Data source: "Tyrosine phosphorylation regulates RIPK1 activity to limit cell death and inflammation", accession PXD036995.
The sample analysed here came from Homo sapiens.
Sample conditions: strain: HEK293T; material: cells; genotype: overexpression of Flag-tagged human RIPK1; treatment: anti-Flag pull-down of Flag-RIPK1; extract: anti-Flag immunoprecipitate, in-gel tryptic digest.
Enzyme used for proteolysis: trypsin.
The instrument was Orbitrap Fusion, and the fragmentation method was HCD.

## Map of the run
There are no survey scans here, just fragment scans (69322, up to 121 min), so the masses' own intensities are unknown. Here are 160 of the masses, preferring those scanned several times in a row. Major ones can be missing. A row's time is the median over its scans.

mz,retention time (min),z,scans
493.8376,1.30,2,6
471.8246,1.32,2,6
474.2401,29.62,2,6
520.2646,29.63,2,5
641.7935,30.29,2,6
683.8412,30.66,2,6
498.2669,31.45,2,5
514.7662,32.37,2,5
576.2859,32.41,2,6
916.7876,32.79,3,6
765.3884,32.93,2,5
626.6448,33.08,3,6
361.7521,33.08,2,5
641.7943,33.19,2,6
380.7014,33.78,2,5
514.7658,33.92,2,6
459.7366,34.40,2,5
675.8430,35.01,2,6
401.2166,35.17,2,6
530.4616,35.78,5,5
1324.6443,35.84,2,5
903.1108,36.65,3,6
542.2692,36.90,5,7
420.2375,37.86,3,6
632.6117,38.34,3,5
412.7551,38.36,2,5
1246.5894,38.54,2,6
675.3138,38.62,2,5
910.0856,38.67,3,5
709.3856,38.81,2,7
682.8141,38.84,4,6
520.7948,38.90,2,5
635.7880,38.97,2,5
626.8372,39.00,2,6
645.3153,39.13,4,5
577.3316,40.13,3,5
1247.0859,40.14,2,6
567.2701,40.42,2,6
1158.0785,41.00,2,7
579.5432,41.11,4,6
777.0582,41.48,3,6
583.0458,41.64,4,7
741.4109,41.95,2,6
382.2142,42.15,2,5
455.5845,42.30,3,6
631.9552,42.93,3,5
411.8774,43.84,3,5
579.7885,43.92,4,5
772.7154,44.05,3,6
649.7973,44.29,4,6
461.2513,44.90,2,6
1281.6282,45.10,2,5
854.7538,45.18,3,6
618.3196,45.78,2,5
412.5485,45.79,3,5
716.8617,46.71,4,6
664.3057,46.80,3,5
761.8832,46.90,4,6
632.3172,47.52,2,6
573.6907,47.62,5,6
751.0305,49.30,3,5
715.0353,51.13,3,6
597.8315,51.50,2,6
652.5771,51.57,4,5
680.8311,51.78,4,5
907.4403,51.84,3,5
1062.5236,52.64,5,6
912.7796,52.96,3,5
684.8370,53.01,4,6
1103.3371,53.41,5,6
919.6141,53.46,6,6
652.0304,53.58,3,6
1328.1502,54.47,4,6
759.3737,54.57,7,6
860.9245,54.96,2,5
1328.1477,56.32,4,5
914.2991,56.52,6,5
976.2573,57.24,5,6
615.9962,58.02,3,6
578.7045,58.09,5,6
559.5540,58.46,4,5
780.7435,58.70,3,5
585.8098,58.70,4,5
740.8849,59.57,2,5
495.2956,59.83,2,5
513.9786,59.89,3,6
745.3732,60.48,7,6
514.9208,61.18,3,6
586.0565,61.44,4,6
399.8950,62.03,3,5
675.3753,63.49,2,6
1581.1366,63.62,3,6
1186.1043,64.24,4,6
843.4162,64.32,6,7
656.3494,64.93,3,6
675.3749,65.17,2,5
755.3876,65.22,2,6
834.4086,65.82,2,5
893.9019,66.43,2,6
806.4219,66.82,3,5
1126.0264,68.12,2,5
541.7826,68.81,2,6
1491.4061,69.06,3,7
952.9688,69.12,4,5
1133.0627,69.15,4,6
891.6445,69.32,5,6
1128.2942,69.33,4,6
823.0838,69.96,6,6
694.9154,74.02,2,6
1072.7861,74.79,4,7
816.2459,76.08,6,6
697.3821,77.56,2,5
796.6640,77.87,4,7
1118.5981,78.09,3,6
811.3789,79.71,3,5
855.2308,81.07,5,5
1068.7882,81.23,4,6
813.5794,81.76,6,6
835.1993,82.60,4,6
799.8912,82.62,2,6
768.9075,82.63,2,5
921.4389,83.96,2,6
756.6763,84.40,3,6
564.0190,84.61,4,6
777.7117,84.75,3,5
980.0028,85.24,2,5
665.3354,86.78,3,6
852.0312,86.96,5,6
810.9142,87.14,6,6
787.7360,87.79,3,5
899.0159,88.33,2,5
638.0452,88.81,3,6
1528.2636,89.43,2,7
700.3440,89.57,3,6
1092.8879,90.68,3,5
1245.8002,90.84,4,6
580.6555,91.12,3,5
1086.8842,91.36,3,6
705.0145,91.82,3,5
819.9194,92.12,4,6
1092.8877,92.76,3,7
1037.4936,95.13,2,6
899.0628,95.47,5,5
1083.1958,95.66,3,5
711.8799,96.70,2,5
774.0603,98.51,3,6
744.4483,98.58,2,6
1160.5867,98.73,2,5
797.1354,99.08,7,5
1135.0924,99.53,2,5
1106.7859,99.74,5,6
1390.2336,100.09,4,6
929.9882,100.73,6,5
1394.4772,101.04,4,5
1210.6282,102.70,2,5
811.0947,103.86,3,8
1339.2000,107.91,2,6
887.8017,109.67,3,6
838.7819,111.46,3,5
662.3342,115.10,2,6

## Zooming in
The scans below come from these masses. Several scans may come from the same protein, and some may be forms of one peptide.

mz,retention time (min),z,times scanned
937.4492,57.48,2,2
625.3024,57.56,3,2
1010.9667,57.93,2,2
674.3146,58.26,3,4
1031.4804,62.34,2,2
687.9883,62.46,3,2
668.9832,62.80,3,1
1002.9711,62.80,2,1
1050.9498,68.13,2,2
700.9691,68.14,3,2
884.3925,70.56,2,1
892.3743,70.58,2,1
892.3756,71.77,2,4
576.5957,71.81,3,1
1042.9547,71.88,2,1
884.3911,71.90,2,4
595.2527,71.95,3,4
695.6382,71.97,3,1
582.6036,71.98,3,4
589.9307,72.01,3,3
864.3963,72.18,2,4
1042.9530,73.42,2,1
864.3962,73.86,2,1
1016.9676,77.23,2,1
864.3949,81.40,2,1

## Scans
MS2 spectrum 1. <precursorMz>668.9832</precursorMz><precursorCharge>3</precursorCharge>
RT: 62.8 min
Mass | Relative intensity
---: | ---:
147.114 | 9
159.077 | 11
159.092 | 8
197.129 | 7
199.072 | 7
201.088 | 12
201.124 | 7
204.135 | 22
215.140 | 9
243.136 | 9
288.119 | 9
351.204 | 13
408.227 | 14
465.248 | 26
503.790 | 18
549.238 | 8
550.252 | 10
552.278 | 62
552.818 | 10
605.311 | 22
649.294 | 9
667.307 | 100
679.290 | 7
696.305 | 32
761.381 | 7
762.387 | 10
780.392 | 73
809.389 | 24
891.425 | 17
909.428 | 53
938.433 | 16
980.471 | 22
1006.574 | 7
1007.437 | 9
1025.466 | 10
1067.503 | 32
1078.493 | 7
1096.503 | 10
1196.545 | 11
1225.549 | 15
Fragment annotation: {"y7": 667.307, "y8": 780.392, "y6": 552.278, "y9": 909.428, "b6": 696.305, "y11": 1067.503, "y5": 465.248, "b7": 809.389, "y10": 980.471, "y2": 204.135, "y9-H2O": 891.425, "b8": 938.433, "b11": 1225.549, "y4": 408.227, "y3": 351.204, "AE internal": 201.088, "SA internal": 159.077, "y12": 1196.545, "b9": 1025.466, "b10": 1096.503, "y8-H2O": 762.387, "LE internal": 243.136, "y7-H2O": 649.294, "ESA internal": 288.119, "y1": 147.114, "LE-CO internal": 215.140, "b5": 549.238, "b10-H2O": 1078.493}
Peptide matches:
1) MKSSDFLESAELDSGGFGK (confidence 99%)
Protein: Receptor-interacting serine/threonine-protein kinase 1 (RIPK1, Q13546)

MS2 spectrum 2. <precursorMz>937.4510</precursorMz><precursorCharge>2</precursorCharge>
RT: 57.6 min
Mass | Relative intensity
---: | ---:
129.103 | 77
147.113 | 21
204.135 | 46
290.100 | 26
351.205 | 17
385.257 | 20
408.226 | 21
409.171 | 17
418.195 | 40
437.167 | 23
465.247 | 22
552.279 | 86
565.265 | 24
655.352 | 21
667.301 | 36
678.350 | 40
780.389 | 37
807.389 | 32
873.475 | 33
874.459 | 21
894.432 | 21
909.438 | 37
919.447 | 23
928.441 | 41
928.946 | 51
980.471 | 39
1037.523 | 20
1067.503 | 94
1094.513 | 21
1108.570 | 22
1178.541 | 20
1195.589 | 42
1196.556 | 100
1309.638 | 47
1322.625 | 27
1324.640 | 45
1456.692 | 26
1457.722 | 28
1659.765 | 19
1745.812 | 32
Against scan 1, the neutral mass is about 131.04 Da lighter. Recurring here: scan 1's y5, y6, y7, y8, y9, y10, y11 and y12. Shifted by that mass: scan 1's b5 to 418.195 (b4 here), b6 to 565.265 (b5 here), b7 to 678.350 (b6 here), b8 to 807.389 (b7 here), b9 to 894.432 (b8 here).
Fragment annotation: {"y12": 1196.556, "y11": 1067.503, "y6": 552.279, "y1-H2O": 129.103, "parent-NH3++": 928.946, "y13": 1309.638, "y2": 204.135, "parent-H2O++": 928.441, "b6": 678.350, "b4": 418.195, "y10": 980.471, "y9": 909.438, "y8": 780.389, "y7": 667.301, "y17": 1745.812, "b7": 807.389, "b12": 1322.625, "SSD internal": 290.100, "y14": 1456.692, "b5": 565.265, "SSDF internal": 437.167, "y5": 465.247, "b10": 1094.513, "y4": 408.226, "y1": 147.113, "b8": 894.432, "y12-H2O": 1178.541, "y3": 351.205}
Peptide matches:
1) KSSDFLESAELDSGGFGK (confidence 99%)
Protein: Receptor-interacting serine/threonine-protein kinase 1 (RIPK1, Q13546)

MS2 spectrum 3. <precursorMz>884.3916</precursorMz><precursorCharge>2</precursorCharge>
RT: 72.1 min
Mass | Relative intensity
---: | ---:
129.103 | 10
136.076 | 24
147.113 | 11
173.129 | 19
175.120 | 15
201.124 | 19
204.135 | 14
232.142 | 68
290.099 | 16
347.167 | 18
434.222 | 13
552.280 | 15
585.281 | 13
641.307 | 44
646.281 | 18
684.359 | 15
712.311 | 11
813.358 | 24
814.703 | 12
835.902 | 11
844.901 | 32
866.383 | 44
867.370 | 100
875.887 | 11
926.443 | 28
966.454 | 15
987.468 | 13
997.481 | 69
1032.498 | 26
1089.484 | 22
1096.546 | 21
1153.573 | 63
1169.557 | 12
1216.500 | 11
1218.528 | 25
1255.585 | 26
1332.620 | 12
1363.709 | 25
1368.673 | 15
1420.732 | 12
Fragment annotation: {"y12": 1218.528, "y11": 1089.484, "b3": 290.099, "y6": 552.280, "y2": 204.135, "b11": 1216.500, "y1": 147.113, "y1-H2O": 129.103}
Peptide matches:
1) SSDFLESAELDSGGFGK plus a sodium ion in place of a proton (+21.982 Da), site not determined (confidence 40%)
Protein: Receptor-interacting serine/threonine-protein kinase 1 (RIPK1, Q13546), if the peptide is right

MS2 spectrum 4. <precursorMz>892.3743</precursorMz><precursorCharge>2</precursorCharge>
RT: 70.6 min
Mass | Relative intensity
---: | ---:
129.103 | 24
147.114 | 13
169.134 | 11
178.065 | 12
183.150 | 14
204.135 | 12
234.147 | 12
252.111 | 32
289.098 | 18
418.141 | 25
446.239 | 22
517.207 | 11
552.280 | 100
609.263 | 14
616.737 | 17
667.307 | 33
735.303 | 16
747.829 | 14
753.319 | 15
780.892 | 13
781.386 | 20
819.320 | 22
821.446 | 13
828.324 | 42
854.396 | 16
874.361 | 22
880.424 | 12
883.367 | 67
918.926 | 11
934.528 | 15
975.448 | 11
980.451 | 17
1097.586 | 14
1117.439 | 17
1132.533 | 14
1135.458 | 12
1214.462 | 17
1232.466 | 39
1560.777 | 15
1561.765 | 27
Fragment annotation: {"y6": 552.280, "parent-H2O++": 883.367, "b11": 1232.466, "y7": 667.307, "y1-H2O": 129.103, "b11-H2O": 1214.462, "b10": 1117.439, "y14++": 747.829, "y1": 147.114, "y2": 204.135}
Peptide matches:
1) SSDFLESAELDSGGFGK with a calcium ion in place of two protons (+37.947 Da); the site is not settled (confidence 40%)
Protein: Receptor-interacting serine/threonine-protein kinase 1 (RIPK1, Q13546), if the peptide is right

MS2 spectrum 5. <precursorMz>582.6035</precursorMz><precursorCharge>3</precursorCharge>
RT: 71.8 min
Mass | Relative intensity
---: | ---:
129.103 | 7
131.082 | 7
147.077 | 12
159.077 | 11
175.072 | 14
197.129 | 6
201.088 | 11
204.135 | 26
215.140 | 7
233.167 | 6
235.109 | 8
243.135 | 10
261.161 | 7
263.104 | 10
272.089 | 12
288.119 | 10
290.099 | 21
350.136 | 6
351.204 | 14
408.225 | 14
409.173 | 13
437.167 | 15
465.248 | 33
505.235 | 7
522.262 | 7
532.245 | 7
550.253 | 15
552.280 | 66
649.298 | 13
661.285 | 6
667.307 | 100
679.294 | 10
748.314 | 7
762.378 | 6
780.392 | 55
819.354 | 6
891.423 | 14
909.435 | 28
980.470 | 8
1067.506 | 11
Compared with scan 2, the neutral mass is about 128.10 Da lighter. Shared peaks include that scan's y4, y5, y6, y7, y8, y9, y10 and y11. Shifted by that mass: that scan's b4 to 290.099 (b3 here), b5 to 437.167 (b4 here), b6 to 550.253 (b5 here), b7 to 679.294 (b6 here).
Fragment annotation: {"y7": 667.307, "y6": 552.280, "y8": 780.392, "y5": 465.248, "y9": 909.435, "y2": 204.135, "b3": 290.099, "b5": 550.253, "b4": 437.167, "y9-H2O": 891.423, "y4": 408.225, "y3": 351.204, "b2": 175.072, "y7-H2O": 649.298, "a4": 409.173, "b3-H2O": 272.089, "a2": 147.077, "y11": 1067.506, "SA internal": 159.077, "AE internal": 201.088, "ESA internal": 288.119, "DF internal": 263.104, "b6": 679.294, "LE internal": 243.135, "DF-CO internal": 235.109, "y10": 980.470, "SA-CO internal": 131.082, "LE-CO internal": 215.140, "b5-H2O": 532.245, "b7-H2O": 748.314, "y1-H2O": 129.103, "DFLE internal": 505.235, "FL internal": 261.161, "b6-H2O": 661.285, "y8-H2O": 762.378, "FL-CO internal": 233.167, "b8-H2O": 819.354, "SDF internal": 350.136}
Peptide matches:
1) SSDFLESAELDSGGFGK (confidence 99%)
Protein: Receptor-interacting serine/threonine-protein kinase 1 (RIPK1, Q13546)

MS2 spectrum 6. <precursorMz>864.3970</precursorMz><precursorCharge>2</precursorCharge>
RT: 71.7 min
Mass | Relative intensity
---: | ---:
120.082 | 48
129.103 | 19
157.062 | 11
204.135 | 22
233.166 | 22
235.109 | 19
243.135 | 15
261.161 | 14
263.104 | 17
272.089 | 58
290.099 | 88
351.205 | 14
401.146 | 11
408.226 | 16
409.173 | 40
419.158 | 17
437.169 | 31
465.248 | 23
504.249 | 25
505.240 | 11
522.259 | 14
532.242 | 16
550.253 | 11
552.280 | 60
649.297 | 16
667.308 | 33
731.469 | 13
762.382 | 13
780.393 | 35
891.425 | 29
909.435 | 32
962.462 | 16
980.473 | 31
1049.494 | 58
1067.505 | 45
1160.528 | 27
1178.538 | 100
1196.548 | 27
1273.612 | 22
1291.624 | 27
Fragment annotation: {"y12": 1178.538, "b3": 290.099, "y6": 552.280, "y11": 1049.494, "b3-H2O": 272.089, "Imm-F": 120.082, "a4": 409.173, "y8": 780.393, "y7": 667.308, "y9": 909.435, "y10": 980.473, "b4": 437.169, "y9-H2O": 891.425, "y13": 1291.624, "y12-H2O": 1160.528, "y5": 465.248, "y2": 204.135, "y13-H2O": 1273.612, "FL-CO internal": 233.166, "y1-H2O": 129.103, "DF-CO internal": 235.109, "DF internal": 263.104, "b4-H2O": 419.158, "y7-H2O": 649.297, "b5-H2O": 532.242, "y4": 408.226, "y10-H2O": 962.462, "LE internal": 243.135, "FL internal": 261.161, "a5": 522.259, "y3": 351.205, "y8-H2O": 762.382, "b5": 550.253, "b2-H2O": 157.062}
Peptide matches:
1) SSDFLES(-18.01)AELDSGGFGK (confidence 40%)
2) SSDFLE(-18.01)SAELDSGGFGK (confidence 35%)
3) SSDFLESAE(-18.01)LDSGGFGK (confidence 5%)
The doubt is over which residue is modified.
Protein: Receptor-interacting serine/threonine-protein kinase 1 (RIPK1, Q13546)

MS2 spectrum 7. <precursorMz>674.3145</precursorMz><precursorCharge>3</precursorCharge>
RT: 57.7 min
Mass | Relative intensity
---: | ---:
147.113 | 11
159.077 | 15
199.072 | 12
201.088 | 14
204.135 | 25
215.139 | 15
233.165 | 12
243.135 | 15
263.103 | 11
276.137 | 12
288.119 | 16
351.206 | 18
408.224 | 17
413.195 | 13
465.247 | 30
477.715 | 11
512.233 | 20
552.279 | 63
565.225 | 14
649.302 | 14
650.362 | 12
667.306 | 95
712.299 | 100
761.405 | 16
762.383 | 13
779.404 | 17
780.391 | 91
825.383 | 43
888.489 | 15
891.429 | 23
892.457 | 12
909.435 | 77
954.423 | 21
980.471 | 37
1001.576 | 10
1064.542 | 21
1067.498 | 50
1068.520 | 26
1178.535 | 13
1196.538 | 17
Against scan 1, this peptide measures about 15.99 Da heavier. The peaks in common include that scan's y5, y6, y7, y8, y9, y10, y11 and y12. Moved by the same mass: that scan's b5 to 565.225, b6 to 712.299, b7 to 825.383, b8 to 954.423.
Fragment annotation: {"b6": 712.299, "y7": 667.306, "y8": 780.391, "y9": 909.435, "y6": 552.279, "y11": 1067.498, "b7": 825.383, "y10": 980.471, "y5": 465.247, "y2": 204.135, "y9-H2O": 891.429, "b8": 954.423, "b9-H2O++": 512.233, "y3": 351.206, "y4": 408.224, "y12": 1196.538, "ESA internal": 288.119, "LE-CO internal": 215.139, "SA internal": 159.077, "LE internal": 243.135, "y7-H2O": 649.302, "b5": 565.225, "AE internal": 201.088, "b7++": 413.195, "y12-H2O": 1178.535, "y8-H2O": 762.383, "b2": 276.137, "DF internal": 263.103, "b8++": 477.715, "y1": 147.113}
Peptide matches:
1) M(+15.99)KSSDFLESAELDSGGFGK (confidence 99%)
Protein: Receptor-interacting serine/threonine-protein kinase 1 (RIPK1, Q13546)

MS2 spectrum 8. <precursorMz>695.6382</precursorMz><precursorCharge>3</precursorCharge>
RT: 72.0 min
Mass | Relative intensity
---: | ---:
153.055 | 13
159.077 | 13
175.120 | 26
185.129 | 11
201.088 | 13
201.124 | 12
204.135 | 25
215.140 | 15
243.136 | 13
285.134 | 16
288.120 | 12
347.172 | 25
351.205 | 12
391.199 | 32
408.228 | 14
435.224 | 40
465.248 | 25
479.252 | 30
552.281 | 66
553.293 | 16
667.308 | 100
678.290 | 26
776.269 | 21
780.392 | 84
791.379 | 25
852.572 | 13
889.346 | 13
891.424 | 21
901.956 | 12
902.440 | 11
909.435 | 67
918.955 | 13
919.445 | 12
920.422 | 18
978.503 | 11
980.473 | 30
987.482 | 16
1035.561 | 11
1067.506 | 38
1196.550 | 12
Against scan 1, this peptide measures about 79.96 Da heavier. Shared peaks include that scan's y5, y6, y7, y8, y9, y10, y11 and y12. Shifted by that mass: that scan's b6 to 776.269.
Fragment annotation: {"y7": 667.308, "y8": 780.392, "y9": 909.435, "y6": 552.281, "y11": 1067.506, "y4-NH3": 391.199, "y10": 980.473, "b6-H3PO4": 678.290, "b7-H3PO4": 791.379, "y2": 204.135, "y5": 465.248, "b6": 776.269, "y9-H2O": 891.424, "b8-H3PO4": 920.422, "LE-CO internal": 215.140, "y4": 408.228, "SA internal": 159.077, "AE internal": 201.088, "LE internal": 243.136, "y3": 351.205, "y12": 1196.550, "ESA internal": 288.120}
Peptide matches:
1) MKSS(+79.97)DFLESAELDSGGFGK (confidence 60%)
2) MKS(+79.97)SDFLESAELDSGGFGK (confidence 35%)
The doubt is over which residue is modified.
Protein: Receptor-interacting serine/threonine-protein kinase 1 (RIPK1, Q13546)

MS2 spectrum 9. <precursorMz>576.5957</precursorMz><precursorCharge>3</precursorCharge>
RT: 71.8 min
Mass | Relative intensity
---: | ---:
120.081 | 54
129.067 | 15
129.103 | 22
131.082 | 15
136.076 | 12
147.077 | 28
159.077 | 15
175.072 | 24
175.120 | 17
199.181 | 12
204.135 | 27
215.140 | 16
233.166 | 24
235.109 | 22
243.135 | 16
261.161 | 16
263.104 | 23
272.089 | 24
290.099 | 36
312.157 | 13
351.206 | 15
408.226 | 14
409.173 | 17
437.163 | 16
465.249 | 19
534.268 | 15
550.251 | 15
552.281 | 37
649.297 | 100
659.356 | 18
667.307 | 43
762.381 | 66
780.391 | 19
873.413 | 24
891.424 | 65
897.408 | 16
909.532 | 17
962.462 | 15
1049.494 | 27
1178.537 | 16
Fragment annotation: none
Peptide matches: no confident match

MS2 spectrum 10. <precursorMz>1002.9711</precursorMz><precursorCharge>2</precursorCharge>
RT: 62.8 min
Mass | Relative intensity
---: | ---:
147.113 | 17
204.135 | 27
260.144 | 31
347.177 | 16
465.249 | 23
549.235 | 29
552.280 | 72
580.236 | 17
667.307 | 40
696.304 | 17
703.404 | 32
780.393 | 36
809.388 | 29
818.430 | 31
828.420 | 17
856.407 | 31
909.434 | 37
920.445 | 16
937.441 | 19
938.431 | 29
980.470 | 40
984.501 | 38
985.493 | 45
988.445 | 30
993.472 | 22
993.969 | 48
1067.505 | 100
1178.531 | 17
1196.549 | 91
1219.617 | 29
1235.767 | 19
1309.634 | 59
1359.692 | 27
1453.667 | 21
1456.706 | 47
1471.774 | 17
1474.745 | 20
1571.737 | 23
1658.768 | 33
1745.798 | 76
The same neutral mass as scan 1, in a different charge state and at about the same time. Recurring here: that scan's y5, y6, y7, y8, y9, y10, y11 and y12.
Fragment annotation: {"y11": 1067.505, "y12": 1196.549, "y17": 1745.798, "y6": 552.280, "y13": 1309.634, "parent-H2O++": 993.969, "y14": 1456.706, "y7": 667.307, "y10": 980.470, "y9": 909.434, "y8": 780.393, "y16": 1658.768, "b2": 260.144, "b8": 938.431, "b5": 549.235, "b7": 809.388, "y2": 204.135, "y15": 1571.737, "y5": 465.249, "b13": 1453.667, "y18++": 937.441, "y12-H2O": 1178.531, "b6": 696.304, "y1": 147.113, "b3": 347.177}
Peptide matches:
1) MKSSDFLESAELDSGGFGK (confidence 99%)
Protein: Receptor-interacting serine/threonine-protein kinase 1 (RIPK1, Q13546)

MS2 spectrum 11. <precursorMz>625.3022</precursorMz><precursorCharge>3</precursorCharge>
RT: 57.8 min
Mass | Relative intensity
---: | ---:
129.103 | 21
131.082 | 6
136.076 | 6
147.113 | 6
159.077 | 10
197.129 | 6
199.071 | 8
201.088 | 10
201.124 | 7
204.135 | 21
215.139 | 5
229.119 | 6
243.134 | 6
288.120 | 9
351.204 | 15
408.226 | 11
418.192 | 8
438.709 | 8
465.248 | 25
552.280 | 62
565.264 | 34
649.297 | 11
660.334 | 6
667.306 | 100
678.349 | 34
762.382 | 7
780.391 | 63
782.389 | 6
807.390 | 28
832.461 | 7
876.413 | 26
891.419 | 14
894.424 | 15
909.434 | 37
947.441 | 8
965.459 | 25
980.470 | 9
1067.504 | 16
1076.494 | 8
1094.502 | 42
Same neutral mass as scan 2, at another charge and at about the same time. Shared peaks include that scan's y4, y5, y6, y7, y8, y9, y10 and y11.
Fragment annotation: {"y7": 667.306, "y8": 780.391, "y6": 552.280, "b10": 1094.502, "y9": 909.434, "b5": 565.264, "b6": 678.349, "b7": 807.390, "b8-H2O": 876.413, "b9": 965.459, "y5": 465.248, "y1-H2O": 129.103, "y2": 204.135, "y11": 1067.504, "b8": 894.424, "y3": 351.204, "y9-H2O": 891.419, "y4": 408.226, "y7-H2O": 649.297, "SA internal": 159.077, "b4-NH3++": 201.088, "y10": 980.470, "ESA internal": 288.120, "b9-H2O": 947.441, "b10-H2O": 1076.494, "b8-H2O++": 438.709, "b4": 418.192, "LD-CO internal": 201.124, "y8-H2O": 762.382, "b6-H2O": 660.334, "LD internal": 229.119, "y1": 147.113, "SA-CO internal": 131.082, "LE internal": 243.134, "LE-CO internal": 215.139}
Peptide matches:
1) KSSDFLESAELDSGGFGK (confidence 99%)
Protein: Receptor-interacting serine/threonine-protein kinase 1 (RIPK1, Q13546)

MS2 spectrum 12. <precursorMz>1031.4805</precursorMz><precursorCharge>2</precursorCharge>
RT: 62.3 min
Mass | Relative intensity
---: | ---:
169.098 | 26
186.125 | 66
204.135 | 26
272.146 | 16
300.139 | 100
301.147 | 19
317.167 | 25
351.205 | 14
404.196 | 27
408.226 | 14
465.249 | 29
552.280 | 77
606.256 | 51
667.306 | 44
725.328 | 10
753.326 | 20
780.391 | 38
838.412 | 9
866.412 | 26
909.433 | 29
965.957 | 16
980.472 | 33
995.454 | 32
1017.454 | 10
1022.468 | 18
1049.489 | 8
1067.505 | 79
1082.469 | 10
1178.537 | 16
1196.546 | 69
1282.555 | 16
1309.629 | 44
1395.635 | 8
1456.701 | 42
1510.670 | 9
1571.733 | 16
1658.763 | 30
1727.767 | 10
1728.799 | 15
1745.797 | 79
Relative to scan 1, the neutral mass is about 57.02 Da heavier. The peaks in common include that scan's y5, y6, y7, y8, y9, y10, y11 and y12. Shifted by that mass: that scan's b5 to 606.256, b6 to 753.326, b7 to 866.412, b8 to 995.454, b11 to 1282.555.
Fragment annotation: {"b2-NH3": 300.139, "y11": 1067.505, "y17": 1745.797, "y6": 552.280, "y12": 1196.546, "y2-H2O": 186.125, "b5": 606.256, "y13": 1309.629, "y7": 667.306, "y14": 1456.701, "y8": 780.391, "y10": 980.472, "b8": 995.454, "y16": 1658.763, "y9": 909.433, "y5": 465.249, "b3": 404.196, "b7": 866.412, "y2": 204.135, "b2": 317.167, "b6": 753.326, "parent-H2O++": 1022.468, "y18++": 965.957, "y15": 1571.733, "b11": 1282.555, "y12-H2O": 1178.537, "y4": 408.226, "y3": 351.205, "y17-H2O": 1727.767, "a6": 725.328, "b13": 1510.670, "a7": 838.412, "y11-H2O": 1049.489}
Peptide matches:
1) MK(+57.02)SSDFLESAELDSGGFGK (confidence 70%)
Protein: Receptor-interacting serine/threonine-protein kinase 1 (RIPK1, Q13546), if the peptide is right

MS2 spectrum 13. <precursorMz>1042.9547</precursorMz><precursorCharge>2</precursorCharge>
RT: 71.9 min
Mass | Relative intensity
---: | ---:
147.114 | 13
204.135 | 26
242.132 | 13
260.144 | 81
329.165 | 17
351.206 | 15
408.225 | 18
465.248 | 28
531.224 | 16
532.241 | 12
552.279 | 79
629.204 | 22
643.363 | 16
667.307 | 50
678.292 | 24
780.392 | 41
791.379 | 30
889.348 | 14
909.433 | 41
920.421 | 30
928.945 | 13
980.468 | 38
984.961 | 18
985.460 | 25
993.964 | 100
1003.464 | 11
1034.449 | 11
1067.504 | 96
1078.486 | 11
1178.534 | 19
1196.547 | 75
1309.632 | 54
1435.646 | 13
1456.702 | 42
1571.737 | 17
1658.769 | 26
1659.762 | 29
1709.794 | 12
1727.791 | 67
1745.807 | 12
Relative to scan 1, the neutral mass is about 79.97 Da heavier. Recurring here: that scan's y5, y6, y7, y8, y9, y10, y11 and y12. Moved by the same mass: scan 1's b5 to 629.204, b7 to 889.348.
Fragment annotation: {"parent-H3PO4++": 993.964, "y11": 1067.504, "b2": 260.144, "y6": 552.279, "y12": 1196.547, "y17-H3PO4": 1727.791, "y13": 1309.632, "y7": 667.307, "y14": 1456.702, "y8": 780.392, "y9": 909.433, "y10": 980.468, "b7-H3PO4": 791.379, "b8-H3PO4": 920.421, "y16 isotope": 1659.762, "y5": 465.248, "y2": 204.135, "y16": 1658.769, "b6-H3PO4": 678.292, "b5": 629.204, "y12-H2O": 1178.534, "y4": 408.225, "b3-H3PO4": 329.165, "y15": 1571.737, "b5-H3PO4": 531.224, "y3": 351.206, "b7": 889.348, "b13-H3PO4": 1435.646, "b2-H2O": 242.132, "y1": 147.114, "parent-NH3++": 1034.449, "b10-H3PO4": 1078.486}
Peptide matches:
1) MKS(+79.97)SDFLESAELDSGGFGK (confidence 95%)
Protein: Receptor-interacting serine/threonine-protein kinase 1 (RIPK1, Q13546)

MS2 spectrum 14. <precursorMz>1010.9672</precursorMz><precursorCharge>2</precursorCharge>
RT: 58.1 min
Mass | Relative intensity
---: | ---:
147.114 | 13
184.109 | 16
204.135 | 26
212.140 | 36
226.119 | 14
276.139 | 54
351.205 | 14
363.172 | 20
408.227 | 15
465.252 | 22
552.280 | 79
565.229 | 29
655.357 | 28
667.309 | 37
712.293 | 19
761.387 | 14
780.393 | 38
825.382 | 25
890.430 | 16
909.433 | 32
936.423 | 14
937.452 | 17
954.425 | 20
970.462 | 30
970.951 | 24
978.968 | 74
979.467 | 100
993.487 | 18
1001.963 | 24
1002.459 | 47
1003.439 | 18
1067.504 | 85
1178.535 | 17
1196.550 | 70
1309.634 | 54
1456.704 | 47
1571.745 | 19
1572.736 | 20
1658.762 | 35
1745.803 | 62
Same neutral mass as scan 7, at another charge and at about the same time. Recurring here: scan 7's y4, y5, y6, y7, y8, y9, y11 and y12.
Fragment annotation: {"parent-CH4SO++ isotope": 979.467, "y11": 1067.504, "y6": 552.280, "parent-CH4SO++": 978.968, "y12": 1196.550, "y17": 1745.803, "b2": 276.139, "y13": 1309.634, "y14": 1456.704, "parent-NH3++": 1002.459, "y8": 780.393, "y7": 667.309, "b2-CH4SO": 212.140, "y16": 1658.762, "y9": 909.433, "b5": 565.229, "y2": 204.135, "b7": 825.382, "parent-H2O++": 1001.963, "y5": 465.252, "b8": 954.425, "y15 isotope": 1572.736, "b3": 363.172, "y15": 1571.745, "y12-H2O": 1178.535, "y18++": 937.452, "b8-CH4SO": 890.430, "y4": 408.227, "y3": 351.205, "b8-H2O": 936.423, "b7-CH4SO": 761.387, "y1": 147.114}
Peptide matches:
1) M(+15.99)KSSDFLESAELDSGGFGK (confidence 99%)
Protein: Receptor-interacting serine/threonine-protein kinase 1 (RIPK1, Q13546)

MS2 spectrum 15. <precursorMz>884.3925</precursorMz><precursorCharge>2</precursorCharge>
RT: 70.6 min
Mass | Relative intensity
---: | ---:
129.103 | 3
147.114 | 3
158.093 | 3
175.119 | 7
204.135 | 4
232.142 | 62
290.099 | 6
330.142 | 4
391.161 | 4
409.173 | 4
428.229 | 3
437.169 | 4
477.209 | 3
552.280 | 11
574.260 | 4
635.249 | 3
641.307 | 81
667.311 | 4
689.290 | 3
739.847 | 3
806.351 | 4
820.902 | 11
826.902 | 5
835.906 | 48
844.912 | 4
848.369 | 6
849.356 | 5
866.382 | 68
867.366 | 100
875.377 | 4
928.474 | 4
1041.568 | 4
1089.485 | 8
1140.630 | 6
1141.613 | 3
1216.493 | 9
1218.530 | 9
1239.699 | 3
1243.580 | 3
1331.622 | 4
Fragment annotation: {"y6": 552.280, "y12": 1218.530, "b11": 1216.493, "y11": 1089.485, "b3": 290.099, "y2": 204.135, "y13": 1331.622, "y7": 667.311, "b4": 437.169, "a4": 409.173, "y1-H2O": 129.103, "y14++": 739.847, "y1": 147.114}
Peptide matches:
1) SSDFLESAELDSGGFGK with a sodium ion in place of a proton (+21.982 Da) (unlocalised) (confidence 40%)
Protein: Receptor-interacting serine/threonine-protein kinase 1 (RIPK1, Q13546), if the peptide is right

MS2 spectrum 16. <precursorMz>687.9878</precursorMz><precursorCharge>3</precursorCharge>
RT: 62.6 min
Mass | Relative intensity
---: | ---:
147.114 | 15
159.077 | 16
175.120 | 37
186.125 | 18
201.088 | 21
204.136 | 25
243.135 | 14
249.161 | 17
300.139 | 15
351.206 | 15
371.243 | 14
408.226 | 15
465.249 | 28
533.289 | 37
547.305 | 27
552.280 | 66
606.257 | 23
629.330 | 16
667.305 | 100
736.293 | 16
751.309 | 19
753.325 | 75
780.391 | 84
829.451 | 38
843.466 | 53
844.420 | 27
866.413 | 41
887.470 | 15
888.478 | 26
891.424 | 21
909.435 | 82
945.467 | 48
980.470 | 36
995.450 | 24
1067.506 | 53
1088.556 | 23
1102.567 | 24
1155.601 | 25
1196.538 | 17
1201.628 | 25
Fragment annotation: {"y7": 667.305, "y8": 780.391, "y9": 909.435, "b6": 753.325, "y6": 552.280, "y11": 1067.506, "b7": 866.413, "y10": 980.470, "y5": 465.249, "y2": 204.136, "b8": 995.450, "b5": 606.257, "AE internal": 201.088, "y9-H2O": 891.424, "y2-H2O": 186.125, "y12": 1196.538, "b6-NH3": 736.293, "SA internal": 159.077, "b2-NH3": 300.139, "y4": 408.226, "y1": 147.114, "y3": 351.206, "LE internal": 243.135}
Peptide matches:
1) MK(+57.02)SSDFLESAELDSGGFGK (confidence 45%)
2) (+57.02)-MKSSDFLESAELDSGGFGK (confidence 20%)
3) M(+57.02)KSSDFLESAELDSGGFGK (confidence 5%)
The doubt is over which residue is modified.
Protein: Receptor-interacting serine/threonine-protein kinase 1 (RIPK1, Q13546), if the peptide is right

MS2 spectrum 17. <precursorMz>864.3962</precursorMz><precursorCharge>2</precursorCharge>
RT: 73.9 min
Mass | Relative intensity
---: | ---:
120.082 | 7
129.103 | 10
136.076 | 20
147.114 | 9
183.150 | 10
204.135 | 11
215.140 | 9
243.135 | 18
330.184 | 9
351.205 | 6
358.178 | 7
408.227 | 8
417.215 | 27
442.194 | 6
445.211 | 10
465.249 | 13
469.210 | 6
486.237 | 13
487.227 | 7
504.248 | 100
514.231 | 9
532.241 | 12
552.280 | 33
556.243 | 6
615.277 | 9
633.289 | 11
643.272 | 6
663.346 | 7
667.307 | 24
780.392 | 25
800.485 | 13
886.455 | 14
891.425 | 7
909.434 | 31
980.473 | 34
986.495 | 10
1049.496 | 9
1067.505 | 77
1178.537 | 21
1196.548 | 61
Fragment annotation: {"a5": 504.248, "y11": 1067.505, "y12": 1196.548, "y10": 980.473, "y6": 552.280, "y9": 909.434, "y8": 780.392, "y7": 667.307, "y12-H2O": 1178.537, "LE internal": 243.135, "y5": 465.249, "b5": 532.241, "y2": 204.135, "y1-H2O": 129.103, "SD(-18.01)FL internal": 445.211, "y11-H2O": 1049.496, "y1": 147.114, "b5-H2O": 514.231, "LE-CO internal": 215.140, "y4": 408.227, "Imm-F": 120.082, "D(-18.01)FL internal": 358.178, "y9-H2O": 891.425, "b6-H2O": 643.272, "y3": 351.205}
Peptide matches:
1) SSD(-18.01)FLESAELDSGGFGK (confidence 35%)
2) S(-18.01)SDFLESAELDSGGFGK (confidence 25%)
3) SS(-18.01)DFLESAELDSGGFGK (confidence 25%)
The doubt is over which residue is modified.
Protein: Receptor-interacting serine/threonine-protein kinase 1 (RIPK1, Q13546)

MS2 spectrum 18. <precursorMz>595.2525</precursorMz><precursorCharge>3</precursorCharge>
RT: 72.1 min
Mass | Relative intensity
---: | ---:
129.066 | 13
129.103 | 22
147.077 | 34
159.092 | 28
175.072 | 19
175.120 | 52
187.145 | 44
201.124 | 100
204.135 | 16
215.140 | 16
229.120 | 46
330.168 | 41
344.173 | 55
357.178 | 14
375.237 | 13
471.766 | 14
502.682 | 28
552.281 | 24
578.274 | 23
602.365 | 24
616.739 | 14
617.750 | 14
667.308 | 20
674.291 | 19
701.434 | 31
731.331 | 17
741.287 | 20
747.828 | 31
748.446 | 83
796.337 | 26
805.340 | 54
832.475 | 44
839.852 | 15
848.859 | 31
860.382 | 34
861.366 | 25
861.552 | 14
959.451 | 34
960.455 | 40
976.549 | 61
Against scan 5, this peptide measures about 37.95 Da heavier. Recurring here: scan 5's b2, y2, y6 and y7.
Fragment annotation: {"y15++": 805.340, "LES internal": 330.168, "a2": 147.077, "y16++": 848.859, "y14++": 747.828, "y15-H2O++": 796.337, "y6": 552.281, "y1-H2O": 129.103, "y7": 667.308, "b2": 175.072, "y13++": 674.291, "y2": 204.135, "y16-H2O++": 839.852, "y12++": 617.750}
Peptide matches:
1) SSDFLESAELDSGGFGK with a calcium ion in place of two protons (+37.947 Da) (unlocalised) (confidence 90%)
Protein: Receptor-interacting serine/threonine-protein kinase 1 (RIPK1, Q13546)

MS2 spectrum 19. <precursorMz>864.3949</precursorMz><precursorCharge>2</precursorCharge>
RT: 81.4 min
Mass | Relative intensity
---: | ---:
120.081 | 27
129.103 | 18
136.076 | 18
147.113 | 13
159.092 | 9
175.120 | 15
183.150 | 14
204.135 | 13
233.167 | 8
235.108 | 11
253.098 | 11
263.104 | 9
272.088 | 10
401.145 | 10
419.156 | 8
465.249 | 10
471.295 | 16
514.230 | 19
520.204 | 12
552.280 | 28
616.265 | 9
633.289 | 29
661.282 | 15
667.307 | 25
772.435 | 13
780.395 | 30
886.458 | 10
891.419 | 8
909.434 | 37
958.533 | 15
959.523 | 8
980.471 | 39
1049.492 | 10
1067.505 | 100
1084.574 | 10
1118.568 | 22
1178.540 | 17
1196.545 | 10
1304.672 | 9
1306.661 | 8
Fragment annotation: {"y11": 1067.505, "y10": 980.471, "y9": 909.434, "y8": 780.395, "a6": 633.289, "y6": 552.280, "Imm-F": 120.081, "y7": 667.307, "b5-H2O": 514.230, "y1-H2O": 129.103, "y12-H2O": 1178.540, "b6": 661.282, "y1": 147.113, "y2": 204.135, "y5": 465.249, "b4-H2O": 401.145, "y12": 1196.545, "y11-H2O": 1049.492, "b3": 272.088, "b4": 419.156, "y9-H2O": 891.419}
Peptide matches:
1) SSD(-18.01)FLESAELDSGGFGK (confidence 35%)
2) S(-18.01)SDFLESAELDSGGFGK (confidence 25%)
3) SS(-18.01)DFLESAELDSGGFGK (confidence 25%)
The doubt is over which residue is modified.
Protein: Receptor-interacting serine/threonine-protein kinase 1 (RIPK1, Q13546)

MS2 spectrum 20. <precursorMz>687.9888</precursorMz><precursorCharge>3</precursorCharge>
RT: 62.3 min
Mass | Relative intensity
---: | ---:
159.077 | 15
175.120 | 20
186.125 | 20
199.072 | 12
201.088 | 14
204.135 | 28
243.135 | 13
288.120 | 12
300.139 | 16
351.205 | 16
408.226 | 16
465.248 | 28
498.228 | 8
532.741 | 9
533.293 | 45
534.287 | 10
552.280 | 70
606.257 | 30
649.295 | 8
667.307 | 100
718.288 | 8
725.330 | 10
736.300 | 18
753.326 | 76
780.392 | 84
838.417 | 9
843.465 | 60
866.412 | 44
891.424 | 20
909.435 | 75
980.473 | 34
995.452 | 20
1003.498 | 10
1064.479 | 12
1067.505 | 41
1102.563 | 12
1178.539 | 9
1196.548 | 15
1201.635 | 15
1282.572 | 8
Relative to scan 1, this peptide measures about 57.02 Da heavier. Shared peaks include that scan's y5, y6, y7, y8, y9, y10, y11 and y12. Shifted by that mass: that scan's b5 to 606.257, b6 to 753.326, b7 to 866.412, b8 to 995.452, b11 to 1282.572.
Fragment annotation: {"y7": 667.307, "y8": 780.392, "b6": 753.326, "y9": 909.435, "y6": 552.280, "b7": 866.412, "y11": 1067.505, "y10": 980.473, "b5": 606.257, "y5": 465.248, "y2": 204.135, "y2-H2O": 186.125, "b8": 995.452, "y9-H2O": 891.424, "b6-NH3": 736.300, "y4": 408.226, "y3": 351.205, "b2-NH3": 300.139, "y12": 1196.548, "SA internal": 159.077, "AE internal": 201.088, "LE internal": 243.135, "b9-H2O": 1064.479, "ESA internal": 288.120, "a6": 725.330, "b9-H2O++": 532.741, "a7": 838.417, "y12-H2O": 1178.539, "b11": 1282.572, "y7-H2O": 649.295, "b8++": 498.228}
Peptide matches:
1) MK(+57.02)SSDFLESAELDSGGFGK (confidence 55%)
2) (+57.02)-MKSSDFLESAELDSGGFGK (confidence 10%)
3) M(+57.02)KSSDFLESAELDSGGFGK (confidence 5%)
The doubt is over which residue is modified.
Protein: Receptor-interacting serine/threonine-protein kinase 1 (RIPK1, Q13546), if the peptide is right

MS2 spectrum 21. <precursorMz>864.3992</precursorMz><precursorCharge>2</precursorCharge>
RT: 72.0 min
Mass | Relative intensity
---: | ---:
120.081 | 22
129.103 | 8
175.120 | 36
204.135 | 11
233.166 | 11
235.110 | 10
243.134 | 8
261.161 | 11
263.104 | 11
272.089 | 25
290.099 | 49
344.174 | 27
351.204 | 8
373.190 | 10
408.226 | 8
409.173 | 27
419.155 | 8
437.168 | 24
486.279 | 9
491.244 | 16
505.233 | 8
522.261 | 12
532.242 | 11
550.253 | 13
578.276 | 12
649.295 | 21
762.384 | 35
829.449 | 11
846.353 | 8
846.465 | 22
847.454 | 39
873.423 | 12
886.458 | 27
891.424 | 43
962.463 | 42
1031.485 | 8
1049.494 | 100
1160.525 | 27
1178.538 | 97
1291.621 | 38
Fragment annotation: {"y11": 1049.494, "y12": 1178.538, "b3": 290.099, "y9": 891.424, "y10": 962.463, "y13": 1291.621, "y8": 762.384, "a4": 409.173, "y12-H2O": 1160.525, "b3-H2O": 272.089, "b4": 437.168, "Imm-F": 120.081, "y7": 649.295, "b5": 550.253, "a5": 522.261, "FL internal": 261.161, "FL-CO internal": 233.166, "DF internal": 263.104, "b5-H2O": 532.242, "y2": 204.135, "DF-CO internal": 235.110, "b4-H2O": 419.155, "y11-H2O": 1031.485, "y4": 408.226, "y1-H2O": 129.103, "DFLE internal": 505.233, "y3": 351.204, "LE internal": 243.134}
Peptide matches:
1) SSDFLESAELD(-18.01)SGGFGK (confidence 20%)
2) SSDFLESAELDS(-18.01)GGFGK (confidence 15%)
The doubt is over which residue is modified.
Protein: Receptor-interacting serine/threonine-protein kinase 1 (RIPK1, Q13546), if the peptide is right

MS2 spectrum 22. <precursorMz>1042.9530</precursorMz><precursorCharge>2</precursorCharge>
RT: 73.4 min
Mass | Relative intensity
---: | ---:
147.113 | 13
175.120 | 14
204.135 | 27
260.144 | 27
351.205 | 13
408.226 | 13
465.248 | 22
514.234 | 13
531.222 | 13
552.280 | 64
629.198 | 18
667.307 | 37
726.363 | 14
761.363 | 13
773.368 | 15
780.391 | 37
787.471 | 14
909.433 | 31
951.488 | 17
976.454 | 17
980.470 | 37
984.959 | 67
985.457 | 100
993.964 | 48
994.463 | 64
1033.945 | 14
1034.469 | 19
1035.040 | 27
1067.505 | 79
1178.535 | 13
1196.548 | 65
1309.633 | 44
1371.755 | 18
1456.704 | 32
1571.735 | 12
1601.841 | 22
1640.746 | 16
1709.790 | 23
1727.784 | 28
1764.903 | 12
Fragment annotation: {"y11": 1067.505, "y12": 1196.548, "y6": 552.280, "parent-H3PO4++ isotope": 994.463, "parent-H3PO4++": 993.964, "y13": 1309.633, "y10": 980.470, "y7": 667.307, "y8": 780.391, "y14": 1456.704, "y9": 909.433, "y17-H3PO4": 1727.784, "b2": 260.144, "y2": 204.135, "y5": 465.248, "b5": 629.198, "y16-H2O": 1640.746, "parent-H2O++": 1033.945, "y1": 147.113, "y12-H2O": 1178.535, "y4": 408.226, "y3": 351.205, "b5-H3PO4": 531.222, "y15": 1571.735}
Peptide matches:
1) MKS(+79.97)SDFLESAELDSGGFGK (confidence 50%)
2) MKSS(+79.97)DFLESAELDSGGFGK (confidence 40%)
The doubt is over which residue is modified.
Protein: Receptor-interacting serine/threonine-protein kinase 1 (RIPK1, Q13546)

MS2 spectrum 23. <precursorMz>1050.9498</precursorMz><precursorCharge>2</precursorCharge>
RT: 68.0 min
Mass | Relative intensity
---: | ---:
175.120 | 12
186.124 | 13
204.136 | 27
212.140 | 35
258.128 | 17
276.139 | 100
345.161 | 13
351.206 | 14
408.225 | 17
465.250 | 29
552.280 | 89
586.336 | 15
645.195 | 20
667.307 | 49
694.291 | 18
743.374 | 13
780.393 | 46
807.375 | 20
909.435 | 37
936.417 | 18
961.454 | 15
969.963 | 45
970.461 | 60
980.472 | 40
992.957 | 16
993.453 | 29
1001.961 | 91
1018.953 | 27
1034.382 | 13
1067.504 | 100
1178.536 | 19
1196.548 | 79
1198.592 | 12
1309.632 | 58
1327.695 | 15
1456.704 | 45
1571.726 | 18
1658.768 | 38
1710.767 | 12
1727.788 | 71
Compared with scan 13, this peptide measures about 15.99 Da heavier. Recurring here: that scan's y9, y10, y11, y12, y13, y14, y15 and y16. Moved by the same mass: scan 13's b2 to 276.139, b5 to 645.195.
Fragment annotation: {"b2": 276.139, "y11": 1067.504, "parent-H3PO4++": 1001.961, "y6": 552.280, "y12": 1196.548, "y17-H3PO4": 1727.788, "y13": 1309.632, "y7": 667.307, "y8": 780.393, "y14": 1456.704, "y10": 980.472, "y16": 1658.768, "y9": 909.435, "b2-CH4SO": 212.140, "y5": 465.250, "y2": 204.136, "parent-CH4SO++": 1018.953, "b7-H3PO4": 807.375, "b5": 645.195, "y12-H2O": 1178.536, "b6-H3PO4": 694.291, "b8-H3PO4": 936.417, "y15": 1571.726, "b2-H2O": 258.128, "y4": 408.225, "y3": 351.206, "y2-H2O": 186.124, "b3-H3PO4": 345.161}
Peptide matches:
1) M(+15.99)KS(+79.97)SDFLESAELDSGGFGK (confidence 95%)
Protein: Receptor-interacting serine/threonine-protein kinase 1 (RIPK1, Q13546)

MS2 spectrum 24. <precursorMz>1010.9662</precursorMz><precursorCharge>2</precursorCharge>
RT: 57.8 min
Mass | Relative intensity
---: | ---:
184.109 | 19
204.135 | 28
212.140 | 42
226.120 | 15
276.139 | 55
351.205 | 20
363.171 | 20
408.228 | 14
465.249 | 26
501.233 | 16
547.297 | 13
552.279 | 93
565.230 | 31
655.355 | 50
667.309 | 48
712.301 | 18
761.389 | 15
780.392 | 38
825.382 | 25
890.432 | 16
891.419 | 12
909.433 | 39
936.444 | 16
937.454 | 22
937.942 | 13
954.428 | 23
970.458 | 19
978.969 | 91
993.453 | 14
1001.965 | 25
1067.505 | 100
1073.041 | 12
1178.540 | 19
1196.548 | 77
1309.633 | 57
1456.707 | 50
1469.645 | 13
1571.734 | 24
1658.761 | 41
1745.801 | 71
The same precursor as scan 14 and at about the same time. Shared peaks include scan 14's y11, y12, y13, y14, y15, y16, y17 and y18++.
Fragment annotation: {"y11": 1067.505, "y6": 552.279, "parent-CH4SO++": 978.969, "y12": 1196.548, "y17": 1745.801, "y13": 1309.633, "b2": 276.139, "y14": 1456.707, "y7": 667.309, "b2-CH4SO": 212.140, "y16": 1658.761, "y9": 909.433, "y8": 780.392, "b5": 565.230, "y2": 204.135, "y5": 465.249, "parent-H2O++": 1001.965, "b7": 825.382, "y15": 1571.734, "b8": 954.428, "y18++": 937.454, "y3": 351.205, "b3": 363.171, "y12-H2O": 1178.540, "b6": 712.301, "b5-CH4SO": 501.233, "b8-CH4SO": 890.432, "b7-CH4SO": 761.389, "y4": 408.228, "b13": 1469.645, "y9-H2O": 891.419}
Peptide matches:
1) M(+15.99)KSSDFLESAELDSGGFGK (confidence 99%)
Protein: Receptor-interacting serine/threonine-protein kinase 1 (RIPK1, Q13546)

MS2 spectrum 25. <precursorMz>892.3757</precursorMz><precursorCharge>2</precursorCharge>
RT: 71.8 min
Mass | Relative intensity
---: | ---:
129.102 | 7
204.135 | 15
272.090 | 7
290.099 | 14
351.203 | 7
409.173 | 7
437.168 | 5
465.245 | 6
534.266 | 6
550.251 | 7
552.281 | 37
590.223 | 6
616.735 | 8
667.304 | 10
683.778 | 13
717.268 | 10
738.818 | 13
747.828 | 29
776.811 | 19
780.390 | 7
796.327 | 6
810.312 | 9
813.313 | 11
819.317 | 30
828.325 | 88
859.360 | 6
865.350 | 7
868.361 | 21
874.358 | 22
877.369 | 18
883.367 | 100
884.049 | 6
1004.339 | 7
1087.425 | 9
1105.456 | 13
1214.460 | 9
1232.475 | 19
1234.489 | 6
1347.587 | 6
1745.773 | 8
Same neutral mass as scan 18, at another charge and at about the same time. Shared peaks include that scan's y2, y6, y7 and y14++.
Fragment annotation: {"parent-H2O++": 883.367, "y6": 552.281, "y14++": 747.828, "b11": 1232.475, "y2": 204.135, "b3": 290.099, "y11": 1105.456, "y14-H2O++": 738.818, "y7": 667.304, "y11-H2O": 1087.425, "b11-H2O": 1214.460, "y1-H2O": 129.102, "y8": 780.390, "b3-H2O": 272.090, "b5": 550.251, "a4": 409.173, "y3": 351.203, "b9": 1004.339, "y5": 465.245, "y15-H2O++": 796.327, "y6-H2O": 534.266, "y12": 1234.489, "y13": 1347.587, "b4": 437.168}
Peptide matches:
1) SSDFLESAELDSGGFGK with a calcium ion in place of two protons (+37.947 Da); the site is not settled (confidence 90%)
Protein: Receptor-interacting serine/threonine-protein kinase 1 (RIPK1, Q13546)

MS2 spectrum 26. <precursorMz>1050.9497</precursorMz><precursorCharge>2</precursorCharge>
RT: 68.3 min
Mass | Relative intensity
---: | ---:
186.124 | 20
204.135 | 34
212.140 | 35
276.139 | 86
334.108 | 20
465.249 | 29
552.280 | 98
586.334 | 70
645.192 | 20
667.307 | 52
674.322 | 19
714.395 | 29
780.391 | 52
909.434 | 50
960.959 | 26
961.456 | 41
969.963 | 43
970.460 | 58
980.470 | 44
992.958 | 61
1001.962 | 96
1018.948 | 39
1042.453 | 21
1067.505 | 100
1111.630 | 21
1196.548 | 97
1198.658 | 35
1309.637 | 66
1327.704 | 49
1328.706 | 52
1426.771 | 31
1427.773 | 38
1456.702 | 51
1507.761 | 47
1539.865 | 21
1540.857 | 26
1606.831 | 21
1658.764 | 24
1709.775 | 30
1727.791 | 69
The same precursor as scan 23 and at about the same time. Recurring here: scan 23's y8, y9, y10, y11, y12, y13, y14 and y16.
Fragment annotation: {"y11": 1067.505, "y6": 552.280, "y12": 1196.548, "parent-H3PO4++": 1001.962, "b2": 276.139, "y17-H3PO4": 1727.791, "y13": 1309.637, "y7": 667.307, "y8": 780.391, "y14": 1456.702, "y9": 909.434, "y10": 980.470, "parent-CH4SO++": 1018.948, "b2-CH4SO": 212.140, "y2": 204.135, "y5": 465.249, "y16": 1658.764, "b5": 645.192, "y2-H2O": 186.124}
Peptide matches:
1) M(+15.99)KS(+79.97)SDFLESAELDSGGFGK (confidence 95%)
Protein: Receptor-interacting serine/threonine-protein kinase 1 (RIPK1, Q13546)

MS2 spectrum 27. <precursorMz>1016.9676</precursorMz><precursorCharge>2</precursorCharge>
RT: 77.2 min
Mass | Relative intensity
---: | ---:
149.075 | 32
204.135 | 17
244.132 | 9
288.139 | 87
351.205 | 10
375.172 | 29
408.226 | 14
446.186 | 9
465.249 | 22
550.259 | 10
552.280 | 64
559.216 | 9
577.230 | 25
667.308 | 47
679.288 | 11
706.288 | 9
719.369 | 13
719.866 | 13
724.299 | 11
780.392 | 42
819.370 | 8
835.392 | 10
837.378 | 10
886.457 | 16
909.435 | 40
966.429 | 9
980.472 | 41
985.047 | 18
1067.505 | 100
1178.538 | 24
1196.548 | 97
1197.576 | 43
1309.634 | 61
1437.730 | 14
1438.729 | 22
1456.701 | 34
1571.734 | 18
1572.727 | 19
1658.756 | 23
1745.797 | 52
Against scan 1, the neutral mass is about 27.99 Da heavier. The peaks in common include that scan's y5, y6, y7, y8, y9, y10, y11 and y12. Moved by the same mass: that scan's b5 to 577.230, b6 to 724.299, b7 to 837.378, b8 to 966.429.
Fragment annotation: {"y11": 1067.505, "y12": 1196.548, "b2": 288.139, "y6": 552.280, "y13": 1309.634, "y17": 1745.797, "y7": 667.308, "y8": 780.392, "y10": 980.472, "y9": 909.435, "y14": 1456.701, "b3": 375.172, "b5": 577.230, "y12-H2O": 1178.538, "y16": 1658.756, "y5": 465.249, "y15 isotope": 1572.727, "y15": 1571.734, "y2": 204.135, "y4": 408.226, "b6": 724.299, "y3": 351.205, "b7": 837.378, "b6-H2O": 706.288, "b5-H2O": 559.216, "K(+27.99)S internal": 244.132, "b8": 966.429, "b7-H2O": 819.370}
Peptide matches:
1) MK(+27.99)SSDFLESAELDSGGFGK (confidence 90%)
Protein: Receptor-interacting serine/threonine-protein kinase 1 (RIPK1, Q13546)

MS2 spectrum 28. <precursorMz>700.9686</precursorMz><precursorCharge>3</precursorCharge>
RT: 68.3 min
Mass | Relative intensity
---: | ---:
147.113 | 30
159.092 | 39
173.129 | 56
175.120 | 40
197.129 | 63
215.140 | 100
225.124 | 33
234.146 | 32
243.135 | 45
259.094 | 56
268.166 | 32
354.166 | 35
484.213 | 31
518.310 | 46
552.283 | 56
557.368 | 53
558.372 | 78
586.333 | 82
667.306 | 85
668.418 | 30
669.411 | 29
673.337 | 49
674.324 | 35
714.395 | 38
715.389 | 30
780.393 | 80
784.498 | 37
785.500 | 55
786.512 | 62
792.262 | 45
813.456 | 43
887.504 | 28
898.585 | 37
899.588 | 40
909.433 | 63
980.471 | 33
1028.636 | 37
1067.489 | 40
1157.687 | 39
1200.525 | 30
Fragment annotation: {"y7": 667.306, "y8": 780.393, "y9": 909.433, "y6": 552.283, "b6": 792.262, "y11": 1067.489, "y10": 980.471, "y1": 147.113}
Peptide matches:
1) M(+15.99)KSS(+79.97)DFLESAELDSGGFGK (confidence 45%)
2) M(+15.99)KS(+79.97)SDFLESAELDSGGFGK (confidence 40%)
The doubt is over which residue is modified.
Protein: Receptor-interacting serine/threonine-protein kinase 1 (RIPK1, Q13546)

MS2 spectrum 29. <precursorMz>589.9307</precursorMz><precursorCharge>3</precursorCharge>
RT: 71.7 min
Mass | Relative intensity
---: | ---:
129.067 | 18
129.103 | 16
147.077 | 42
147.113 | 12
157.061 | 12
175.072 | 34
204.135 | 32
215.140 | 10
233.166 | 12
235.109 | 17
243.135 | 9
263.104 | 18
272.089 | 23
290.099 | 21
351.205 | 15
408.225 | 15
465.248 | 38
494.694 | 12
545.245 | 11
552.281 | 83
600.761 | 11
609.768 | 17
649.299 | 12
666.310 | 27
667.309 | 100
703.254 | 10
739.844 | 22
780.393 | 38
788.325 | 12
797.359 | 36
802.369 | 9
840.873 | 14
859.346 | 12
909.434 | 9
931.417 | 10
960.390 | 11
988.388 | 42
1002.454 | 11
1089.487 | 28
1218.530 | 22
Compared with scan 5, this peptide measures about 21.98 Da heavier. Shared peaks include that scan's b3, y2, y3, y4, y5, y6, y7 and y8. Shifted by that mass: scan 5's y9 to 931.417, y10 to 1002.454, y11 to 1089.487.
Fragment annotation: {"y7": 667.309, "y6": 552.281, "a2": 147.077, "b9": 988.388, "y5": 465.248, "y8": 780.393, "y15++": 797.359, "b2": 175.072, "y2": 204.135, "y11": 1089.487, "y13++": 666.310, "b3-H2O": 272.089, "y12": 1218.530, "y14++": 739.844, "b3": 290.099, "DF internal": 263.104, "y12++": 609.768, "DF-CO internal": 235.109, "y1-H2O": 129.103, "y4": 408.225, "y3": 351.205, "y16++": 840.873, "y7-H2O": 649.299, "b2-H2O": 157.061, "y1": 147.113, "y10": 1002.454, "y12-H2O++": 600.761, "y11++": 545.245, "a9": 960.390, "LE-CO internal": 215.140, "y9": 931.417, "LE internal": 243.135}
Peptide matches:
1) SSDFLESAELDSGGFGK with a sodium ion in place of a proton (+21.982 Da) (unlocalised) (confidence 90%)
Protein: Receptor-interacting serine/threonine-protein kinase 1 (RIPK1, Q13546)

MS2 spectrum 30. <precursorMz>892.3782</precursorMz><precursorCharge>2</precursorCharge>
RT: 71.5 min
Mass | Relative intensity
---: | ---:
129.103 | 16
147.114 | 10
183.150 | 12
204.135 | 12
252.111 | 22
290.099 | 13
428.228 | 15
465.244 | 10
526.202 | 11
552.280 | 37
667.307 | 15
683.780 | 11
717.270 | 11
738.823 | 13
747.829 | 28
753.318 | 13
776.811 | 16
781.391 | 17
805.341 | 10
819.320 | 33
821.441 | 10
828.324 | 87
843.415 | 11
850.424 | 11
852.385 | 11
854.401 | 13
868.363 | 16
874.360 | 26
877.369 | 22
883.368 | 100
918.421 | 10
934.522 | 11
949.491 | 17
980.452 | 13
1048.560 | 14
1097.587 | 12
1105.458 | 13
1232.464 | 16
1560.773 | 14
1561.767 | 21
Compared with scan 5, this peptide measures about 37.95 Da heavier. Recurring here: scan 5's b3, y2, y5, y6 and y7. Shifted by that mass: that scan's y11 to 1105.458.
Fragment annotation: {"parent-H2O++": 883.368, "y6": 552.280, "y14++": 747.829, "b11": 1232.464, "y1-H2O": 129.103, "y7": 667.307, "b3": 290.099, "y11": 1105.458, "y14-H2O++": 738.823, "y2": 204.135, "y1": 147.114, "y5": 465.244, "y15++": 805.341}
Peptide matches:
1) SSDFLESAELDSGGFGK plus a potassium ion in place of a proton (+37.956 Da), site not determined (confidence 90%)
Protein: Receptor-interacting serine/threonine-protein kinase 1 (RIPK1, Q13546)

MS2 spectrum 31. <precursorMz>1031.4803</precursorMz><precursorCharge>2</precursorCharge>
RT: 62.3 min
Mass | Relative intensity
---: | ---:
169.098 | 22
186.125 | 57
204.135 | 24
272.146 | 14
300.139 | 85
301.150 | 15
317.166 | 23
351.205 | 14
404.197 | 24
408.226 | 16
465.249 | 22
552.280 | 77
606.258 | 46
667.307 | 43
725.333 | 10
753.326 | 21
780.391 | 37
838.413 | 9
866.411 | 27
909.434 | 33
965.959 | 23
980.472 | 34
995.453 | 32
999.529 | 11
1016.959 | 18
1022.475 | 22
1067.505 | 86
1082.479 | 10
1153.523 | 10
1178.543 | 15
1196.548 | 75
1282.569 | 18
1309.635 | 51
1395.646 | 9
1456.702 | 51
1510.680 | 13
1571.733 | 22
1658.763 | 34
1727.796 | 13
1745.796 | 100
Relative to scan 1, the neutral mass is about 57.02 Da heavier. Shared peaks include that scan's y5, y6, y7, y8, y9, y10, y11 and y12. Moved by the same mass: that scan's b5 to 606.258, b6 to 753.326, b7 to 866.411, b8 to 995.453, b9 to 1082.479.
Fragment annotation: {"y17": 1745.796, "y11": 1067.505, "b2-NH3": 300.139, "y6": 552.280, "y12": 1196.548, "y2-H2O": 186.125, "y13": 1309.635, "y14": 1456.702, "b5": 606.258, "y7": 667.307, "y8": 780.391, "y10": 980.472, "y16": 1658.763, "y9": 909.434, "b8": 995.453, "b7": 866.411, "b3": 404.197, "y2": 204.135, "y18++": 965.959, "b2": 317.166, "y15": 1571.733, "parent-H2O++": 1022.475, "y5": 465.249, "b6": 753.326, "b11": 1282.569, "y4": 408.226, "y12-H2O": 1178.543, "y3": 351.205, "y17-H2O": 1727.796, "b13": 1510.680, "b9": 1082.479, "a6": 725.333, "b10": 1153.523, "a7": 838.413, "b12": 1395.646}
Peptide matches:
1) MK(+57.02)SSDFLESAELDSGGFGK (confidence 75%)
Protein: Receptor-interacting serine/threonine-protein kinase 1 (RIPK1, Q13546), if the peptide is right

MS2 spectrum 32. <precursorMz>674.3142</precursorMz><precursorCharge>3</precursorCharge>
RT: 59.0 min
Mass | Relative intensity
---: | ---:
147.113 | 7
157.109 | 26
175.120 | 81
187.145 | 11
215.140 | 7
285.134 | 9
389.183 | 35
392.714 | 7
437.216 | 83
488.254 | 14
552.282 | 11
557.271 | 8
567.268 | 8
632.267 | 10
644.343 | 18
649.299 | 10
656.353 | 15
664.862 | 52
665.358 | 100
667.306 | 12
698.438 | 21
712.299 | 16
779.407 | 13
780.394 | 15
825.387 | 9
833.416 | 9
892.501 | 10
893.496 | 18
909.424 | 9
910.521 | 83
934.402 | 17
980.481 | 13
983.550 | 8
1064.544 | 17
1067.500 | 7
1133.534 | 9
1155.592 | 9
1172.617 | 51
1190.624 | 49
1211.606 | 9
The same precursor as scan 7. Recurring here: scan 7's b7, y1, y6, y7, y8, y9, y10 and y11.
Fragment annotation: {"b6": 712.299, "y8": 780.394, "y10": 980.481, "y7": 667.306, "y6": 552.282, "y7-H2O": 649.299, "y9": 909.424, "b7": 825.387, "y11": 1067.500, "y1": 147.113}
Peptide matches:
1) M(+15.99)KSSDFLESAELDSGGFGK (confidence 90%)
Protein: Receptor-interacting serine/threonine-protein kinase 1 (RIPK1, Q13546)

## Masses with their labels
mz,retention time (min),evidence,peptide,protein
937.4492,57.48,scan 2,KSSDFLESAELDSGGFGK,RIPK1
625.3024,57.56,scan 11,KSSDFLESAELDSGGFGK,RIPK1
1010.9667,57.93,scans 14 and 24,M(+15.99)KSSDFLESAELDSGGFGK,RIPK1
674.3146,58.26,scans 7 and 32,M(+15.99)KSSDFLESAELDSGGFGK,RIPK1
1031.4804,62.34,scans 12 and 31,MK(+57.02)SSDFLESAELDSGGFGK (uncertain),"RIPK1, if the peptide is right"
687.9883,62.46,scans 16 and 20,MK(+57.02)SSDFLESAELDSGGFGK (uncertain),"RIPK1, if the peptide is right"
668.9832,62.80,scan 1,MKSSDFLESAELDSGGFGK,RIPK1
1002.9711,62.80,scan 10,MKSSDFLESAELDSGGFGK,RIPK1
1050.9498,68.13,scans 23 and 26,M(+15.99)KS(+79.97)SDFLESAELDSGGFGK,RIPK1
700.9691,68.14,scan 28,M(+15.99)KSS(+79.97)DFLESAELDSGGFGK (site uncertain),RIPK1
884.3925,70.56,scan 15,"SSDFLESAELDSGGFGK plus a sodium ion in place of a proton (+21.982 Da), site not determined (only a guess)","RIPK1, if the peptide is right"
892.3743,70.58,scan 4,SSDFLESAELDSGGFGK with a calcium ion in place of two protons (+37.947 Da) (unlocalised) (only a guess),"RIPK1, if the peptide is right"
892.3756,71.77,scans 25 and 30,"SSDFLESAELDSGGFGK plus a calcium ion in place of two protons (+37.947 Da), site not determined",RIPK1
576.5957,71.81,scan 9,unknown,-
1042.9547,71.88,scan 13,MKS(+79.97)SDFLESAELDSGGFGK,RIPK1
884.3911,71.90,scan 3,"SSDFLESAELDSGGFGK and a sodium ion in place of a proton (+21.982 Da), position not fixed by the fragments (only a guess)","RIPK1, if the peptide is right"
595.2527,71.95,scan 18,SSDFLESAELDSGGFGK with a calcium ion in place of two protons (+37.947 Da); the site is not settled,RIPK1
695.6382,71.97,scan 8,MKSS(+79.97)DFLESAELDSGGFGK (site uncertain),RIPK1
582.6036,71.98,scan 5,SSDFLESAELDSGGFGK,RIPK1
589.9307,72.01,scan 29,"SSDFLESAELDSGGFGK, carrying a sodium ion in place of a proton (+21.982 Da) at an undetermined site",RIPK1
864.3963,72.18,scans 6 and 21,SSDFLES(-18.01)AELDSGGFGK (site uncertain),RIPK1
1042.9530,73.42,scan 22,MKS(+79.97)SDFLESAELDSGGFGK (site uncertain),RIPK1
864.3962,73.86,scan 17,SSD(-18.01)FLESAELDSGGFGK (site uncertain),RIPK1
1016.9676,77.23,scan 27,MK(+27.99)SSDFLESAELDSGGFGK,RIPK1
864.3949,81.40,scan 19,SSD(-18.01)FLESAELDSGGFGK (site uncertain),RIPK1

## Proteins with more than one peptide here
- Scans 1, 2, 5, 6, 7, 8, 10, 11, 13, 14, 17, 18, 19, 22, 23, 24, 25, 26, 27, 28, 29, 30 and 32: 3 peptides of Receptor-interacting serine/threonine-protein kinase 1 (RIPK1, Q13546). These scans cover residues 12-30 of its 671 residues. Scans 3, 4, 12, 15, 16, 20, 21 and 31 may belong here too.